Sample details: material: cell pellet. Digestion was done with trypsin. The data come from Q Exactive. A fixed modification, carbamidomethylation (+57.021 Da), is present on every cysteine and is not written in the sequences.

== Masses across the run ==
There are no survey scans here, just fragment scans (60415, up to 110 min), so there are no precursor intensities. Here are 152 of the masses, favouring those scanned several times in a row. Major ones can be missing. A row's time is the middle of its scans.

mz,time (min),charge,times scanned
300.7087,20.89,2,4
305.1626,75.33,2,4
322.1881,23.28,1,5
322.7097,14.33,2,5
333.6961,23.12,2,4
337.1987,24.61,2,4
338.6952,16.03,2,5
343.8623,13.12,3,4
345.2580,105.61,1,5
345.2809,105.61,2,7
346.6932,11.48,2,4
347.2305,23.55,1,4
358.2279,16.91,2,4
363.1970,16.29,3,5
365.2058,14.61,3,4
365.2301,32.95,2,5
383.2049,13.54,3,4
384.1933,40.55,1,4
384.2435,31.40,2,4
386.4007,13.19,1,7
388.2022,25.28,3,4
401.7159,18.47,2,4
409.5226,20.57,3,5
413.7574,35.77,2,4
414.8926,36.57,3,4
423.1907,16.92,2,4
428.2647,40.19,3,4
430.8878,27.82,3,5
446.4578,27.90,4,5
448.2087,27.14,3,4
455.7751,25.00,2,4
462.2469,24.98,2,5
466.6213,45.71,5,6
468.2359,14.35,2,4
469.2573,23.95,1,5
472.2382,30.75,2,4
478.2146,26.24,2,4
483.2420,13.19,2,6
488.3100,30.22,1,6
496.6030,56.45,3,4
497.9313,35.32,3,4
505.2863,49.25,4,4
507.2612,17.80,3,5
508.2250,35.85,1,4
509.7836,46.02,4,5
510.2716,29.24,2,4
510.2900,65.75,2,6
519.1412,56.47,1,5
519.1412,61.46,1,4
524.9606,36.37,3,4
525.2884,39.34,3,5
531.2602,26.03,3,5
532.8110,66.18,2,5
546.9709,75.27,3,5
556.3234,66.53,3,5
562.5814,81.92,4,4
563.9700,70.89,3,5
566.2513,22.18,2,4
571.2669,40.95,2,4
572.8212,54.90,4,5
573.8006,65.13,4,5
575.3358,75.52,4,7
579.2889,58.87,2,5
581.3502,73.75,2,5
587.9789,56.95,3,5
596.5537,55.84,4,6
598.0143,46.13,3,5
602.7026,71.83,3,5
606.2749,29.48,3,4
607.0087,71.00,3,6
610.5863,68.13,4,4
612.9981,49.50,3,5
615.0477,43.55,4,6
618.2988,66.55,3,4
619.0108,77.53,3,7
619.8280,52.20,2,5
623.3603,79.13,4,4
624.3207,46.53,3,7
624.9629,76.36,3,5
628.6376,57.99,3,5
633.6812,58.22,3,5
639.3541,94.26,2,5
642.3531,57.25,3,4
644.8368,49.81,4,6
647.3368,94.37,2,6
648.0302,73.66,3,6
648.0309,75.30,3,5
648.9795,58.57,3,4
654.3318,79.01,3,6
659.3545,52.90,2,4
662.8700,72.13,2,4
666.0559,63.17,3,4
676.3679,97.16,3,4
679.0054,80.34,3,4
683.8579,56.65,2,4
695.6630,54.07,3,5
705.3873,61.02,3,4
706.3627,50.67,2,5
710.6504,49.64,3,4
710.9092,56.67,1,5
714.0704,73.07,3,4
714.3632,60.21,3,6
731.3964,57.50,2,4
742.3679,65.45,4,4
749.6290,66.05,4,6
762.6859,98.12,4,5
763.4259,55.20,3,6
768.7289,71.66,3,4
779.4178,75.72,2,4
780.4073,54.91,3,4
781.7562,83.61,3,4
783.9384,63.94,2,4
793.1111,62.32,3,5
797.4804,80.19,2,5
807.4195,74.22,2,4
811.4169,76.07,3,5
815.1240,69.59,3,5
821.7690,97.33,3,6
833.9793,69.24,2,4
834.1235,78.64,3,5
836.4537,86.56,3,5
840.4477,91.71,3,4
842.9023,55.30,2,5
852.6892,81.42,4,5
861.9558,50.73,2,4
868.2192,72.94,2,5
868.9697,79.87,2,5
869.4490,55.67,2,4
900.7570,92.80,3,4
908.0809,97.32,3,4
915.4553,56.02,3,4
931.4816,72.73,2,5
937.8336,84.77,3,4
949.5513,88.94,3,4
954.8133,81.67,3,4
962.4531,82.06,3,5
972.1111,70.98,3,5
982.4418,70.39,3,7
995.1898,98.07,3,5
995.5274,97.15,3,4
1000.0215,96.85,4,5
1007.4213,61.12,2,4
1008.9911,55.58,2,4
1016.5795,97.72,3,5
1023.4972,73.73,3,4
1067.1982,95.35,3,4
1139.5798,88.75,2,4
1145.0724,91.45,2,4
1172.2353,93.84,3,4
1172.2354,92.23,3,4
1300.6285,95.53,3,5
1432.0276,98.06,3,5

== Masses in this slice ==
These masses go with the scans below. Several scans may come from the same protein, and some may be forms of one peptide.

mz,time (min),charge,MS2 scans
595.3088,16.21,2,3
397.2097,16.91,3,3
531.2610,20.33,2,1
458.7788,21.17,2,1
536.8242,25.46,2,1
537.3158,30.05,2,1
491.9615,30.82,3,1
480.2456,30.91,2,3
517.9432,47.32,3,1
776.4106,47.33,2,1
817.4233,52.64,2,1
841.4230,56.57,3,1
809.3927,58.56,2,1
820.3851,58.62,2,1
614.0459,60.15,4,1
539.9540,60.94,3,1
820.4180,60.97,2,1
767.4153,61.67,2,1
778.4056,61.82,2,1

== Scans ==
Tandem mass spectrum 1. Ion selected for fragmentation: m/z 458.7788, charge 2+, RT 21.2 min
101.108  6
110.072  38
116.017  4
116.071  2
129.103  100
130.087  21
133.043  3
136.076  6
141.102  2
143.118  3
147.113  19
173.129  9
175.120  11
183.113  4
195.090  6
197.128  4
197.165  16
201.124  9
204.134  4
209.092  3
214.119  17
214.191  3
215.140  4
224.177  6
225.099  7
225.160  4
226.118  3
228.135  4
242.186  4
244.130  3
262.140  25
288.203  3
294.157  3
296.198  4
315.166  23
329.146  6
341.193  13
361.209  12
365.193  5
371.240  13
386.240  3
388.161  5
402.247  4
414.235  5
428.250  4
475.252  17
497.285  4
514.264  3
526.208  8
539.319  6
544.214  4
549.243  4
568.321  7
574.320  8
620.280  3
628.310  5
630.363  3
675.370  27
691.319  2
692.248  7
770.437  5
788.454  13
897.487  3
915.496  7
Annotation: 101.108: a1; 129.103: y1-H2O; 130.087: y1-NH3; 147.113: y1; 214.191: a2; 224.177: b2-H2O; 225.160: b2-NH3; 242.186: b2; 244.130: y2-H2O; 262.140: y2; 315.166: internal TVN; 329.146: internal NVD; 361.209: y3; 414.235: internal TVNV; 428.250: internal LTVN; 475.252: y4; 539.319: b5-NH3; 574.320: y5; 675.370: y6; 770.437: b7; 788.454: y7
ID: KLTVNVDK (high, 99%)
Protein: Large ribosomal subunit protein uL15 (rplO, A0A0B7GXM8, Treponema phagedenis)
Probable second peptide in the scan: HSYSCGIAGVHGK (3+), giving 204.134: y2; 225.099: b2; 341.193: y3; 388.161: b3; 497.285: y5; 568.321: y6; 692.248: b6

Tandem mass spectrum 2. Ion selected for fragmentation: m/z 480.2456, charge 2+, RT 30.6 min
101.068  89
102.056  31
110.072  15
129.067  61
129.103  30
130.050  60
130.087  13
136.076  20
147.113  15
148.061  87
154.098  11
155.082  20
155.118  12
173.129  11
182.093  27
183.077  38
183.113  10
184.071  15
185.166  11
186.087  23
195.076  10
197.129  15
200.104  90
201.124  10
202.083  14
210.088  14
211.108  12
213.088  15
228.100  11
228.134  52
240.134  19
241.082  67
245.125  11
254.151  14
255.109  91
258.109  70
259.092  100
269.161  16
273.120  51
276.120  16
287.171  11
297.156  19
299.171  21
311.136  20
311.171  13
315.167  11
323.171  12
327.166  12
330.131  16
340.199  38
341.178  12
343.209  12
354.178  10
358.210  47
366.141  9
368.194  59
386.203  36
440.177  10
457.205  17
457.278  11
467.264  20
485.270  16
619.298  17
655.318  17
Annotation: 102.056: Imm-E; 129.067: b2; 130.050: y1-H2O; 148.061: y1; 173.129: internal SI-CO; 183.113: internal SI-H2O; 184.071: internal GGS-H2O; 186.087: b3; 200.104: internal QA; 201.124: internal SI; 202.083: internal GGS; 228.134: internal VQ; 245.125: a4; 255.109: b4-H2O; 258.109: y2-H2O; 259.092: y2-NH3; 273.120: b4; 276.120: y2; 299.171: internal VQA; 315.167: internal GGSI; 330.131: y3-NH3; 358.210: a5; 368.194: b5-H2O; 386.203: b5; 457.205: y4-H2O; 457.278: a6; 467.264: b6-H2O; 485.270: b6
ID: AGGSIVQAQE (high, 99%)
Protein: Large ribosomal subunit protein uL15 (rplO, A0A0B7GXM8, Treponema phagedenis)

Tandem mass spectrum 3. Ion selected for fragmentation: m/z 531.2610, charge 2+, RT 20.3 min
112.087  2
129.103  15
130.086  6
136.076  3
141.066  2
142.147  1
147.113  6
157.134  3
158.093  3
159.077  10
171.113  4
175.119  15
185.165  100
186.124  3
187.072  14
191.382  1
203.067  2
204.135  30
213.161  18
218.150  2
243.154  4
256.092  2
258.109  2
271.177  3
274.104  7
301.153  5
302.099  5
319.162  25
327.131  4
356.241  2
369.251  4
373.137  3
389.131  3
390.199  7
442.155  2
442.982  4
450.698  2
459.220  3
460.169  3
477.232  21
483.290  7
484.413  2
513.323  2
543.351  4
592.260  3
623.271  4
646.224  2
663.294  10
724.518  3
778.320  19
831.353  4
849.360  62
Annotation: 129.103: y1-H2O; 130.086: y1-NH3; 141.066: internal SA-H2O; 147.113: y1; 159.077: internal SA; 185.165: a2; 186.124: y2-H2O; 187.072: internal AD; 203.067: internal DS; 204.135: y2; 213.161: b2; 256.092: internal ADS-H2O; 258.109: internal ADA; 274.104: internal ADS; 301.153: y3-H2O; 302.099: internal DAD; 319.162: y3; 373.137: internal ADAD; 389.131: internal DADS; 390.199: y4; 459.220: y5-H2O; 477.232: y5; 592.260: y6; 663.294: y7; 778.320: y8; 831.353: y9-H2O; 849.360: y9
ID: VIADADSADGK (high, 99%)
Protein: Thioredoxin family protein (FUT82_06380, A0A0B7GQA7, Treponema phagedenis)

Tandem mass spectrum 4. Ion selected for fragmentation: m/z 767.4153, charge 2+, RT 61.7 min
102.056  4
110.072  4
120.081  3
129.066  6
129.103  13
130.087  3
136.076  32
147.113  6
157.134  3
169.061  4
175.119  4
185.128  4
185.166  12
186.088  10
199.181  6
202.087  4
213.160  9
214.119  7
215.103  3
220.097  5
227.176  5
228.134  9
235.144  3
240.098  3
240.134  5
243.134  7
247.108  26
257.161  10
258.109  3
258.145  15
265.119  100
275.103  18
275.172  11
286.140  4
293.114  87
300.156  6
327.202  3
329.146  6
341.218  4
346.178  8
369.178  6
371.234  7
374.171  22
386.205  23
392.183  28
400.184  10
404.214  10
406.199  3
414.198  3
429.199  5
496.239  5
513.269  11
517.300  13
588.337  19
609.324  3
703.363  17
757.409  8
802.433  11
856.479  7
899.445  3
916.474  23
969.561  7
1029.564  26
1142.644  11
Annotation: 102.056: a1; 129.103: y1-H2O; 130.087: y1-NH3; 136.076: Imm-Y; 147.113: y1; 157.134: internal AL-CO; 185.128: internal AL; 185.166: internal VI-CO; 199.181: internal IL-CO; 213.160: internal VI; 214.119: internal NV; 215.103: internal VD; 227.176: internal IL; 228.134: internal LN; 240.098: internal EQ-H2O; 243.134: internal LE; 257.161: y2-H2O; 258.109: internal EQ; 258.145: y2-NH3; 265.119: a2; 275.103: b2-H2O; 275.172: y2; 286.140: internal VDA; 293.114: b2; 300.156: internal DAL; 327.202: internal LNV; 329.146: internal NVD; 341.218: internal ILN; 374.171: b3-H2O; 386.205: y3-H2O; 392.183: b3; 400.184: internal NVDA; 404.214: y3; 429.199: internal DALE; 517.300: y4; 588.337: y5; 703.363: y6; 802.433: y7; 899.445: y8-NH3; 916.474: y8; 1029.564: y9; 1142.644: y10
ID: EYVILNVDALEQK (high, 99%)
Protein: Large ribosomal subunit protein uL15 (rplO, A0A0B7GXM8, Treponema phagedenis)

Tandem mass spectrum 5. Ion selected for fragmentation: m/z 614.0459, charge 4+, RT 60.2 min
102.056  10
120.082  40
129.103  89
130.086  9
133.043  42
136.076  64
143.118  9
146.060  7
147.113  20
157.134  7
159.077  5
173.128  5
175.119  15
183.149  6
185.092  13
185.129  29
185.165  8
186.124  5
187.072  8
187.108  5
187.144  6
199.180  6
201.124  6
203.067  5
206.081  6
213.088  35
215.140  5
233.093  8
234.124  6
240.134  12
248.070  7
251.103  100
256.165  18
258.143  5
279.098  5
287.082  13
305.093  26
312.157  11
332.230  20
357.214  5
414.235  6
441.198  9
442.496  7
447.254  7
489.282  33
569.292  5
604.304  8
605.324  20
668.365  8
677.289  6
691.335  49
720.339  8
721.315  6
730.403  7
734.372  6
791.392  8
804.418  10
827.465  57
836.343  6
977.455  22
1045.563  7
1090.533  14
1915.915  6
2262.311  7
Annotation: 102.056: Imm-E; 129.103: y1-H2O; 130.086: y1-NH3; 133.043: Imm-C(cam); 136.076: Imm-Y; 147.113: y1; 240.134: internal SGL-H2O; 251.103: a2; 258.143: internal SGL; 279.098: b2; 287.082: internal CSG-H2O; 305.093: internal CSG; 312.157: internal PDV; 332.230: y3; 357.214: internal VEK; 441.198: internal PDVE; 447.254: y4; 569.292: internal PDVEK; 605.324: y6; 668.365: internal PDVEKV; 791.392: y8; 977.455: y10; 1090.533: y11
ID: DYCSGLPDVEKVIADADSADGKK (fairly high, 90%)
Protein: Thioredoxin family protein (FUT82_06380, A0A0B7GQA7, Treponema phagedenis)

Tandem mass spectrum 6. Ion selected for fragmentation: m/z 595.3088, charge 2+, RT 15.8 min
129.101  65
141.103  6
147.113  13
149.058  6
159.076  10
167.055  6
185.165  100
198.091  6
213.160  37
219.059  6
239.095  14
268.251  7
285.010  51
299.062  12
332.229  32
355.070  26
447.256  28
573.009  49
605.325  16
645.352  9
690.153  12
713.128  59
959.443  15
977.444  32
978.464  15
Relative to scan 3, the neutral mass is about 128.10 Da heavier. Shared peaks include scan 3's b2 and y1. Shifted by that mass: scan 3's y2 to 332.229 (y3 here), y3 to 447.256 (y4 here), y5 to 605.325 (y6 here), y9 to 977.444 (y10 here).
Annotation: 129.101: y1-H2O; 147.113: y1; 159.076: internal SA; 185.165: a2; 213.160: b2; 332.229: y3; 447.256: y4; 605.325: y6; 959.443: y10-H2O; 977.444: y10
ID: VIADADSADGKK (fairly high, 90%)
Protein: Thioredoxin family protein (FUT82_06380, A0A0B7GQA7, Treponema phagedenis)

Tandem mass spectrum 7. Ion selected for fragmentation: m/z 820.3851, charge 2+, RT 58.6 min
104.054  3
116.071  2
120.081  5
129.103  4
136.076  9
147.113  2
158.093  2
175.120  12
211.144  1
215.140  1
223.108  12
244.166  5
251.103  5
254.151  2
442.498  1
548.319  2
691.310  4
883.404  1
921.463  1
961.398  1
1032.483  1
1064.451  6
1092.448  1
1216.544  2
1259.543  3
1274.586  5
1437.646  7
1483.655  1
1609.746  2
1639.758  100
Annotation: 104.054: Imm-M; 120.081: Imm-F; 136.076: Imm-Y; 158.093: y1-NH3; 175.120: y1; 223.108: a2; 251.103: b2; 548.319: y4; 921.463: y8; 961.398: b9; 1064.451: a10; 1092.448: b10; 1259.543: y11-NH3; 1639.758: precursor
ID: SYIGFEGGQMPLYR + a sodium ion in place of a proton (+21.982 Da) (site open) (low, 40%)
Protein: Large ribosomal subunit protein uL15 (rplO, A0A0B7GXM8, Treponema phagedenis), if the peptide is right

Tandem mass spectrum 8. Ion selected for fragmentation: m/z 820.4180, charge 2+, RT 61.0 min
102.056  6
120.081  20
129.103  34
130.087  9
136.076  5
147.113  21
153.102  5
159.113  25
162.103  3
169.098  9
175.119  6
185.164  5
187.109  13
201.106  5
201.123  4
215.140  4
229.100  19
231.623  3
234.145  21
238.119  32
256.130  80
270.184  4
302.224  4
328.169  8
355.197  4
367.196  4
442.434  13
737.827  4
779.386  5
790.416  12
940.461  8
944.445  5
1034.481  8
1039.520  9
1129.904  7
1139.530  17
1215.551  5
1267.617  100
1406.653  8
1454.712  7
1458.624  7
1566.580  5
Annotation: 102.056: Imm-E; 129.103: y1-H2O; 130.087: y1-NH3; 147.113: y1; 159.113: a2; 169.098: b2-H2O; 187.109: b2; 201.106: internal PM-CO; 229.100: internal PM; 234.145: y2; 256.130: b3-H2O; 328.169: internal VPM; 355.197: b4-H2O; 940.461: y8; 1039.520: y9; 1267.617: y11
ID: VSSVPMVIVLDEDSK, carrying a sodium ion in place of a proton (+21.982 Da) at an undetermined site (low, 40%)
Protein: Thioredoxin family protein (FUT82_06380, A0A0B7GQA7, Treponema phagedenis), if the peptide is right

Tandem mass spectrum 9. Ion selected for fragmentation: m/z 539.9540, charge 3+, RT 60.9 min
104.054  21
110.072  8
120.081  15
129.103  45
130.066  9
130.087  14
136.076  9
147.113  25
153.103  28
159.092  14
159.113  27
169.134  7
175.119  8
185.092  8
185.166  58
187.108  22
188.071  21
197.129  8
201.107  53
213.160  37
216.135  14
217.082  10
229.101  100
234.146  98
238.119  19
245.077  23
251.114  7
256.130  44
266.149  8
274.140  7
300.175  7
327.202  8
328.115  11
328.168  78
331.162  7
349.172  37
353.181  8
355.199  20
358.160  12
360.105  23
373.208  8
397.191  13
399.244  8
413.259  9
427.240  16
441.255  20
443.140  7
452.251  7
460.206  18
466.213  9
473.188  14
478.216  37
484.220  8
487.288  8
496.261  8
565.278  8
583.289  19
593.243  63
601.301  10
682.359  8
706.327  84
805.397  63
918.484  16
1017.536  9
Annotation: 104.054: Imm-M; 129.103: y1-H2O; 130.087: y1-NH3; 147.113: y1; 159.113: a2; 169.134: internal VP-CO; 185.166: internal VI-CO; 187.108: b2; 197.129: internal VP; 201.107: internal PM-CO; 213.160: internal VI; 216.135: y2-H2O; 217.082: internal DE-CO; 229.101: internal PM; 234.146: y2; 245.077: internal DE; 256.130: b3-H2O; 274.140: b3; 328.168: internal VPM; 331.162: y3-H2O; 349.172: y3; 355.199: b4-H2O; 358.160: internal LDE; 360.105: internal DED; 373.208: b4; 427.240: internal VPMV; 441.255: internal PMVI; 452.251: b5-H2O; 460.206: y4-H2O; 473.188: internal LDED; 478.216: y4; 583.289: b6-H2O; 593.243: y5; 601.301: b6; 682.359: b7-H2O; 706.327: y6; 805.397: y7; 918.484: y8; 1017.536: y9
ID: VSSVPMVIVLDEDSK (high, 99%)
Protein: Thioredoxin family protein (FUT82_06380, A0A0B7GQA7, Treponema phagedenis)

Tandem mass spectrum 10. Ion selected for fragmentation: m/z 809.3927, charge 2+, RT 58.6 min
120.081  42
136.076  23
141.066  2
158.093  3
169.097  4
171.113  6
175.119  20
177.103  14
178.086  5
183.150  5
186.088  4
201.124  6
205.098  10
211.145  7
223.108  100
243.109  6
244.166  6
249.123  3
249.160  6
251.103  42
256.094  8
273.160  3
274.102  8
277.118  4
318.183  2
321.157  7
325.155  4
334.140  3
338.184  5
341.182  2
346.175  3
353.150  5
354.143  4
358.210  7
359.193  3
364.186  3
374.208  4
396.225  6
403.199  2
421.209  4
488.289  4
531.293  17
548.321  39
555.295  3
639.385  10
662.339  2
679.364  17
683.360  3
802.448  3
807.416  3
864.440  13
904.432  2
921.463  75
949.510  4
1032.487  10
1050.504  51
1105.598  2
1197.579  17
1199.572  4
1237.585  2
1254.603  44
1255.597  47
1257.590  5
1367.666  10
Annotation: 120.081: Imm-F; 136.076: Imm-Y; 158.093: y1-NH3; 171.113: internal IG; 175.119: y1; 177.103: internal GF-CO; 183.150: internal PL-CO; 186.088: internal GQ; 205.098: internal GF; 211.145: internal PL; 223.108: a2; 243.109: internal GGQ; 249.123: internal FE-CO; 251.103: b2; 277.118: internal FE; 318.183: internal IGF; 321.157: y2-NH3; 334.140: internal GFE; 338.184: y2; 346.175: b3-H2O; 364.186: b3; 374.208: internal PLY; 403.199: b4-H2O; 421.209: b4; 531.293: y4-NH3; 548.321: y4; 662.339: y5-NH3; 679.364: y5; 807.416: y6; 864.440: y7; 904.432: y8-NH3; 921.463: y8; 1032.487: y9-H2O; 1050.504: y9; 1197.579: y10; 1237.585: y11-NH3; 1254.603: y11; 1255.597: y11 M+1; 1367.666: y12
ID: SYIGFEGGQMPLYR (high, 99%)
Protein: Large ribosomal subunit protein uL15 (rplO, A0A0B7GXM8, Treponema phagedenis)

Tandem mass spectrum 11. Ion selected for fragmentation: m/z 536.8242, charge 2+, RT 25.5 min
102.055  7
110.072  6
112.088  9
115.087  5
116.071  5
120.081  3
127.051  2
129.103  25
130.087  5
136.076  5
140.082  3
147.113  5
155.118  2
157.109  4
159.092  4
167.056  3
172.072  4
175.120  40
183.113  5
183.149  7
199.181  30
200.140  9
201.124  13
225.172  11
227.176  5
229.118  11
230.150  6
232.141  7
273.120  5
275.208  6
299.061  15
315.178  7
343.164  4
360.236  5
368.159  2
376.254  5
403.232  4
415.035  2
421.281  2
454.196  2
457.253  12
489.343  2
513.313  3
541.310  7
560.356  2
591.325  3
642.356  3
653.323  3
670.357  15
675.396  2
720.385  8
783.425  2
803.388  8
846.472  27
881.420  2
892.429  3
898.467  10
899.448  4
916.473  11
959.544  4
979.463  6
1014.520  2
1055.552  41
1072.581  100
Annotation: 102.055: Imm-E; 129.103: y1-H2O; 130.087: y1-NH3; 147.113: y1; 199.181: a2; 227.176: b2; 275.208: y2; 376.254: y3; 489.343: y4; 675.396: y6; 846.472: y8; 959.544: y9
ID: LLGNGELTKK (high, 99%)
Protein: Large ribosomal subunit protein uL15 (rplO, A0A0B7GXM8, Treponema phagedenis)
Probable second peptide in the scan: RLAAEELDR (2+), giving 175.120: y1; 403.232: y3; 541.310: b5; 670.357: b6; 803.388: y7; 898.467: b8; 916.473: y8

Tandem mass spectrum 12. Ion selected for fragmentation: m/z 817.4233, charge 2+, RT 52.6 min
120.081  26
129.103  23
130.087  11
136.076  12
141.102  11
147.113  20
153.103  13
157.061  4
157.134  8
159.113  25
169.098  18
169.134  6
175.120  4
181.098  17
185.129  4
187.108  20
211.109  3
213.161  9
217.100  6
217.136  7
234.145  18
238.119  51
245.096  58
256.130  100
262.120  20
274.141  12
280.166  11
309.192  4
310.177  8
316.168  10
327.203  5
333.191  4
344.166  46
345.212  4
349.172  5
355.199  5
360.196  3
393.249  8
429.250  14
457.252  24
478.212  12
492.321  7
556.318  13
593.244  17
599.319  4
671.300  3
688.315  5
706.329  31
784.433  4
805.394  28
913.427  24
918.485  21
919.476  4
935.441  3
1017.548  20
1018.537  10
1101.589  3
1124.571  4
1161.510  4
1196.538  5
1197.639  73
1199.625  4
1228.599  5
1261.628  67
Against scan 9, this peptide measures about 15.99 Da heavier. Recurring here: that scan's y2, y3, y4, y5, y6, y7, y8 and y9.
Annotation: 129.103: y1-H2O; 130.087: y1-NH3; 147.113: y1; 159.113: a2; 169.098: b2-H2O; 187.108: b2; 213.161: internal VI; 217.100: internal PM[Oxidation]-CO; 234.145: y2; 245.096: internal PM[Oxidation]; 256.130: b3-H2O; 274.141: b3; 344.166: internal VPM[Oxidation]; 349.172: y3; 355.199: b4-H2O; 360.196: internal M[Oxidation]VI; 457.252: internal PM[Oxidation]VI; 478.212: y4; 556.318: internal PM[Oxidation]VIV; 593.244: y5; 688.315: y6-H2O; 706.329: y6; 805.394: y7; 918.485: y8; 1017.548: y9; 1197.639: y11-CH4SO; 1261.628: y11
ID: VSSVPM[Oxidation]VIVLDEDSK (high, 99%)
Protein: Thioredoxin family protein (FUT82_06380, A0A0B7GQA7, Treponema phagedenis)

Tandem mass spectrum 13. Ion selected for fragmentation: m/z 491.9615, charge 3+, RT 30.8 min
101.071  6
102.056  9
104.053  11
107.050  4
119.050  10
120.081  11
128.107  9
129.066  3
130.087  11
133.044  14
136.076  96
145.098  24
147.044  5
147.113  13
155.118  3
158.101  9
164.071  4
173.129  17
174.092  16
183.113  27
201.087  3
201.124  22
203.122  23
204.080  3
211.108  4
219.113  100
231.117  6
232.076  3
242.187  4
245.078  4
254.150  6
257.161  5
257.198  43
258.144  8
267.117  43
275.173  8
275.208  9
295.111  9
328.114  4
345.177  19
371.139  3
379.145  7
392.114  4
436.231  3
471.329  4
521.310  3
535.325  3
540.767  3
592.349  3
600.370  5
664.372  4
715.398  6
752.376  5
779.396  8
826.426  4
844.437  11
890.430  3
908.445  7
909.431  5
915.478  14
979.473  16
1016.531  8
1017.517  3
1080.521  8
Annotation: no assignments
ID: unknown
A peptide near this m/z would explain some peaks: YMVTAEDEM[Oxidation]LKK (3+), giving 147.113: y1; 275.208: y2; 295.111: b2; 535.325: y4; 664.372: y5; 779.396: y6; 908.445: y7; 979.473: y8; 1080.521: y9

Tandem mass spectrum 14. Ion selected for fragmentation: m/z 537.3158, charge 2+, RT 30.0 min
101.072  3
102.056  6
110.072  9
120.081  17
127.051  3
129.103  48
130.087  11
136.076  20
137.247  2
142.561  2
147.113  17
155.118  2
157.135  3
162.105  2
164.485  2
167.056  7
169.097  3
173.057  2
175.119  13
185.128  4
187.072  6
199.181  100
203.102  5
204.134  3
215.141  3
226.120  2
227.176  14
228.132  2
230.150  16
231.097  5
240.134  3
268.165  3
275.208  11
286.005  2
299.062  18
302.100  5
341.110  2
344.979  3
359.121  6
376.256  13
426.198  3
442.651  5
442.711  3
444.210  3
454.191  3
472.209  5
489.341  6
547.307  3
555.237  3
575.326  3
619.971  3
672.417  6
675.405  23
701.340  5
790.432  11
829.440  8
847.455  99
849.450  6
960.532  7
Compared with scan 11, the neutral mass is about 0.98 Da heavier. The peaks in common include scan 11's b2, y1, y2, y3, y4 and y6. Shifted by that mass: that scan's y8 to 847.455, y9 to 960.532.
Annotation: 102.056: Imm-E; 129.103: y1-H2O; 130.087: y1-NH3; 147.113: y1; 173.057: internal GN[Deamidated]; 187.072: internal GE; 199.181: a2; 215.141: internal LT; 227.176: b2; 230.150: internal TK; 275.208: y2; 302.100: internal N[Deamidated]GE; 359.121: internal GN[Deamidated]GE; 376.256: y3; 489.341: y4; 675.405: y6; 790.432: y7; 829.440: y8-H2O; 847.455: y8; 960.532: y9
ID: LLGN[Deamidated]GELTKK (high, 99%)
Protein: Large ribosomal subunit protein uL15 (rplO, A0A0B7GXM8, Treponema phagedenis)

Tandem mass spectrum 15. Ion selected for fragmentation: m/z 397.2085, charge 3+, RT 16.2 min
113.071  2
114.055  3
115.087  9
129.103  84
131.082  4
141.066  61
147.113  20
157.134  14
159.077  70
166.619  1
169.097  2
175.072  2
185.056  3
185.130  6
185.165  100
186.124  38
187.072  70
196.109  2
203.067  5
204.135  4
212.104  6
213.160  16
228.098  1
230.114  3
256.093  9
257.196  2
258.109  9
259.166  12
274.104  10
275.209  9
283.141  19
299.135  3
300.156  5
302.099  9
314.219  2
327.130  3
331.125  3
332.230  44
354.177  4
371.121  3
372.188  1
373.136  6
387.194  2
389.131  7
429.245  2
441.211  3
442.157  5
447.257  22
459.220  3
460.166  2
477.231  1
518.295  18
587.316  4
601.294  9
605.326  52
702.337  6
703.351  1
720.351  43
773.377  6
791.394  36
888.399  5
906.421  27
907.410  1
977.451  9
Same neutral mass as scan 6, in a different charge state and at about the same time. Recurring here: that scan's b2, y1, y3, y4, y6 and y10.
Annotation: 129.103: y1-H2O; 131.082: internal SA-CO; 141.066: internal SA-H2O; 147.113: y1; 157.134: internal IA-CO; 159.077: internal SA; 166.619: y3(2+); 175.072: internal DS-CO; 185.056: internal DS-H2O; 185.130: internal IA; 185.165: a2; 186.124: internal GK; 187.072: internal AD; 203.067: internal DS; 213.160: b2; 256.093: internal ADS-H2O; 257.196: y2-H2O; 258.109: internal ADA; 274.104: internal ADS; 275.209: y2; 300.156: internal IAD; 302.099: internal DAD; 314.219: y3-H2O; 331.125: internal SADG; 332.230: y3; 372.188: internal ADGK; 373.136: internal ADAD; 387.194: y8-H2O(2+); 389.131: internal DADS; 429.245: y4-H2O; 447.257: y4; 518.295: y5; 587.316: y6-H2O; 605.326: y6; 702.337: y7-H2O; 720.351: y7; 773.377: y8-H2O; 791.394: y8; 906.421: y9; 977.451: y10
ID: VIADADSADGKK (high, 99%)
Protein: Thioredoxin family protein (FUT82_06380, A0A0B7GQA7, Treponema phagedenis)

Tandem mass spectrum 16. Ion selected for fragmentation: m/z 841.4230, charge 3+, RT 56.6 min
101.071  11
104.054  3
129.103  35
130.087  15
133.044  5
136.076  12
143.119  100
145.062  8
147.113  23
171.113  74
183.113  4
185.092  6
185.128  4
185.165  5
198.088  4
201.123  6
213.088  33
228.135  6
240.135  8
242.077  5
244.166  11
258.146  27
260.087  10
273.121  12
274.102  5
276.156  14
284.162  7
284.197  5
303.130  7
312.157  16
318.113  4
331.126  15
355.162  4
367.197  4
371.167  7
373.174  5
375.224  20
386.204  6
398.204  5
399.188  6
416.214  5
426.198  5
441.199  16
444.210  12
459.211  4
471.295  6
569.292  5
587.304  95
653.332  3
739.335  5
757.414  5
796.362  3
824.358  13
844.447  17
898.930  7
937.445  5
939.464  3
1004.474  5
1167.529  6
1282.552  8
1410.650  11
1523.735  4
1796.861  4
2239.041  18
Annotation: 101.071: Imm-Q; 129.103: y1-H2O; 130.087: y1-NH3; 133.044: Imm-C(cam); 136.076: Imm-Y; 143.119: a2; 145.062: internal GS; 147.113: y1; 171.113: b2; 183.113: internal LS-H2O; 185.092: internal PD-CO; 185.128: internal AL; 201.123: internal LS; 213.088: internal PD; 242.077: internal GSD-H2O; 258.146: y2-H2O; 260.087: internal GSD; 273.121: internal SGQ; 274.102: internal SDA; 276.156: y2; 284.197: b3; 312.157: internal PDV; 331.126: internal GSDA; 373.174: internal IGSD; 375.224: y3; 386.204: internal LSGQ; 441.199: internal PDVE; 569.292: y5-H2O; 587.304: y5; 757.414: y7; 844.447: y8; 1004.474: y9; 1167.529: y10; 1282.552: y11; 1410.650: y12; 1523.735: y13; 2239.041: y21
ID: AVIGSDALSGQIKDYCSGLPDVEK (high, 99%)
Protein: Thioredoxin family protein (FUT82_06380, A0A0B7GQA7, Treponema phagedenis)

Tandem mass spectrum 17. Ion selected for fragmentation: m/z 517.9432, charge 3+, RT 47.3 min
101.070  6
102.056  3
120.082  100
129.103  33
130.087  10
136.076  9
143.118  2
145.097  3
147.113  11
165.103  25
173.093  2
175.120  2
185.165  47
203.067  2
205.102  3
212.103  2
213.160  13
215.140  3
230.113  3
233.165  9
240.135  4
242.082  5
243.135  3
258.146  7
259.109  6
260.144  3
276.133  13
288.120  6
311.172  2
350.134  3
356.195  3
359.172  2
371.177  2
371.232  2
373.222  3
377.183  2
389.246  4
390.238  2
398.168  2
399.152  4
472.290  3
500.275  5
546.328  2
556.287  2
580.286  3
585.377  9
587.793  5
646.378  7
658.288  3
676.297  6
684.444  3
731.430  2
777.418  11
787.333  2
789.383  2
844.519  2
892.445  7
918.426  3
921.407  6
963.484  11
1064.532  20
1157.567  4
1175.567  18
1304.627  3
Annotation: 101.070: Imm-Q; 102.056: Imm-E; 120.082: Imm-F; 129.103: y1-H2O; 130.087: y1-NH3; 145.097: internal TA-CO; 147.113: y1; 173.093: internal TA; 185.165: a2; 212.103: internal QT-H2O; 213.160: b2; 215.140: internal EL-CO; 230.113: internal QT; 243.135: internal EL; 258.146: y2-H2O; 260.144: internal MK; 276.133: internal FQ; 288.120: internal TAD; 359.172: internal FQT-H2O; 371.232: y3-H2O; 377.183: internal FQT; 500.275: y4-H2O; 587.793: y10-H2O(2+); 646.378: y5; 777.418: y6; 892.445: y7; 963.484: y8; 1064.532: y9; 1175.567: y10-NH3
ID: VLFQTADMKELEK (high, 99%)
Protein: Thioredoxin family protein (FUT82_06380, A0A0B7GQA7, Treponema phagedenis)

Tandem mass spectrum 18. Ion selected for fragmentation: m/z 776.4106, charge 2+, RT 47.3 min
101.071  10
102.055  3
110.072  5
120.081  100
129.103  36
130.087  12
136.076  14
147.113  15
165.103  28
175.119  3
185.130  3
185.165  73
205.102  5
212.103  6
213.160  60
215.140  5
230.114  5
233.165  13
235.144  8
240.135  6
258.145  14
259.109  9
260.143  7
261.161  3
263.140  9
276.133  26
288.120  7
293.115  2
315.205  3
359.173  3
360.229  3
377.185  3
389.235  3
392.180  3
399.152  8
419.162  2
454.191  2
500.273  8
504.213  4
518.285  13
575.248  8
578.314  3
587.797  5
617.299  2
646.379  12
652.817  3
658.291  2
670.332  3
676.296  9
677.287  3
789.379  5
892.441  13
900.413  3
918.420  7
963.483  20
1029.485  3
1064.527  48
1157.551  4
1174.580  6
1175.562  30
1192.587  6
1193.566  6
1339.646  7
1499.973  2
Same neutral mass as scan 17, in a different charge state and at about the same time. Shared peaks include scan 17's b2, y1, y5, y7, y8 and y9.
Annotation: 101.071: Imm-Q; 102.055: Imm-E; 120.081: Imm-F; 129.103: y1-H2O; 130.087: y1-NH3; 147.113: y1; 185.165: a2; 212.103: internal QT-H2O; 213.160: b2; 230.114: internal QT; 233.165: internal LF-CO; 258.145: y2-H2O; 260.143: internal MK; 261.161: internal LF; 276.133: internal FQ; 288.120: internal TAD; 359.173: internal FQT-H2O; 360.229: b3; 377.185: internal FQT; 389.235: y3; 419.162: internal TADM; 500.273: y4-H2O; 504.213: internal DMKE; 518.285: y4; 587.797: y10-H2O(2+); 646.379: y5; 670.332: y11(2+); 892.441: y7; 963.483: y8; 1064.527: y9; 1174.580: y10-H2O; 1175.562: y10-NH3; 1192.587: y10; 1339.646: y11
ID: VLFQTADMKELEK (high, 99%)
Protein: Thioredoxin family protein (FUT82_06380, A0A0B7GQA7, Treponema phagedenis)

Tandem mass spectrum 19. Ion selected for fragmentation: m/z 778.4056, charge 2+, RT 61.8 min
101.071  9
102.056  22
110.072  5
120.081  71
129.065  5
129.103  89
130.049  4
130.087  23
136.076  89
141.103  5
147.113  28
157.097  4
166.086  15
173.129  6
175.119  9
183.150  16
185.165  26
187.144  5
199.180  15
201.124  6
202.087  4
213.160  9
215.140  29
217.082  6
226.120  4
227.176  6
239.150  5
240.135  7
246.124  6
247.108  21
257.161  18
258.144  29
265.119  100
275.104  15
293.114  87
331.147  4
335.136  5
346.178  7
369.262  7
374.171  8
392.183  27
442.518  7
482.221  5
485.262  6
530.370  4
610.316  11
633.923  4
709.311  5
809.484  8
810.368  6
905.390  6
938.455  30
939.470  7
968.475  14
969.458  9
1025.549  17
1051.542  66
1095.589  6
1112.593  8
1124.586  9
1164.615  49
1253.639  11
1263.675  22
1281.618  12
Compared with scan 4, the neutral mass is about 21.98 Da heavier. Recurring here: scan 4's b2, b3 and y1. Shifted by that mass: scan 4's y5 to 610.316, y8 to 938.455, y9 to 1051.542, y10 to 1164.615.
Annotation: 101.071: Imm-Q; 102.056: a1; 129.103: y1-H2O; 130.087: y1-NH3; 136.076: Imm-Y; 147.113: y1; 185.165: internal VI-CO; 199.180: internal IL-CO; 213.160: internal VI; 227.176: internal IL; 257.161: y2-H2O; 258.144: y2-NH3; 265.119: a2; 275.104: b2-H2O; 293.114: b2; 374.171: b3-H2O; 392.183: b3; 610.316: y5; 938.455: y8; 1051.542: y9; 1112.593: b10-H2O; 1164.615: y10; 1253.639: a11; 1263.675: y11; 1281.618: b11
ID: EYVILNVDALEQK + a sodium ion in place of a proton (+21.982 Da) (site open) (fairly high, 90%)
Protein: Large ribosomal subunit protein uL15 (rplO, A0A0B7GXM8, Treponema phagedenis)

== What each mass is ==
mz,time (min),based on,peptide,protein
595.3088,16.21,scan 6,VIADADSADGKK,Thioredoxin family protein (A0A0B7GQA7)
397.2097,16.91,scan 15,VIADADSADGKK,Thioredoxin family protein (A0A0B7GQA7)
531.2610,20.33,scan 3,VIADADSADGK,Thioredoxin family protein (A0A0B7GQA7)
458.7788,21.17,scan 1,KLTVNVDK,rplO
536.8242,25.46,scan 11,LLGNGELTKK,rplO
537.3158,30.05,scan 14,LLGN[Deamidated]GELTKK,rplO
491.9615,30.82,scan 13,unknown,-
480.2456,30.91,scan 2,AGGSIVQAQE,rplO
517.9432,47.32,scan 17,VLFQTADMKELEK,Thioredoxin family protein (A0A0B7GQA7)
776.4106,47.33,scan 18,VLFQTADMKELEK,Thioredoxin family protein (A0A0B7GQA7)
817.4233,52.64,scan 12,VSSVPM[Oxidation]VIVLDEDSK,Thioredoxin family protein (A0A0B7GQA7)
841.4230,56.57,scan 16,AVIGSDALSGQIKDYCSGLPDVEK,Thioredoxin family protein (A0A0B7GQA7)
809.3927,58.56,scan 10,SYIGFEGGQMPLYR,rplO
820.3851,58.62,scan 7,"SYIGFEGGQMPLYR, carrying a sodium ion in place of a proton (+21.982 Da) at an undetermined site (only a guess)","rplO, if the peptide is right"
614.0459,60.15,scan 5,DYCSGLPDVEKVIADADSADGKK,Thioredoxin family protein (A0A0B7GQA7)
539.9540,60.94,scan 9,VSSVPMVIVLDEDSK,Thioredoxin family protein (A0A0B7GQA7)
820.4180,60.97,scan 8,VSSVPMVIVLDEDSK + a sodium ion in place of a proton (+21.982 Da) (site open) (only a guess),"Thioredoxin family protein (A0A0B7GQA7), if the peptide is right"
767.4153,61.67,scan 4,EYVILNVDALEQK,rplO
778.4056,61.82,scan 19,"EYVILNVDALEQK plus a sodium ion in place of a proton (+21.982 Da), site not determined",rplO

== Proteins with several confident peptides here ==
- Scans 1, 2, 4, 10, 11, 14 and 19: 5 peptides of Large ribosomal subunit protein uL15 (rplO, A0A0B7GXM8, Treponema phagedenis). These scans cover residues 46-59, 74-86, 113-129 and 141-150 of its 150 residues. Scan 7 may belong here too.
- Scans 3, 5, 6, 9, 12, 15, 16, 17 and 18: 6 peptides of Thioredoxin family protein (FUT82_06380, A0A0B7GQA7, Treponema phagedenis). These scans cover residues 5-40 and 47-74 of its 77 residues. Scan 8 may belong here too.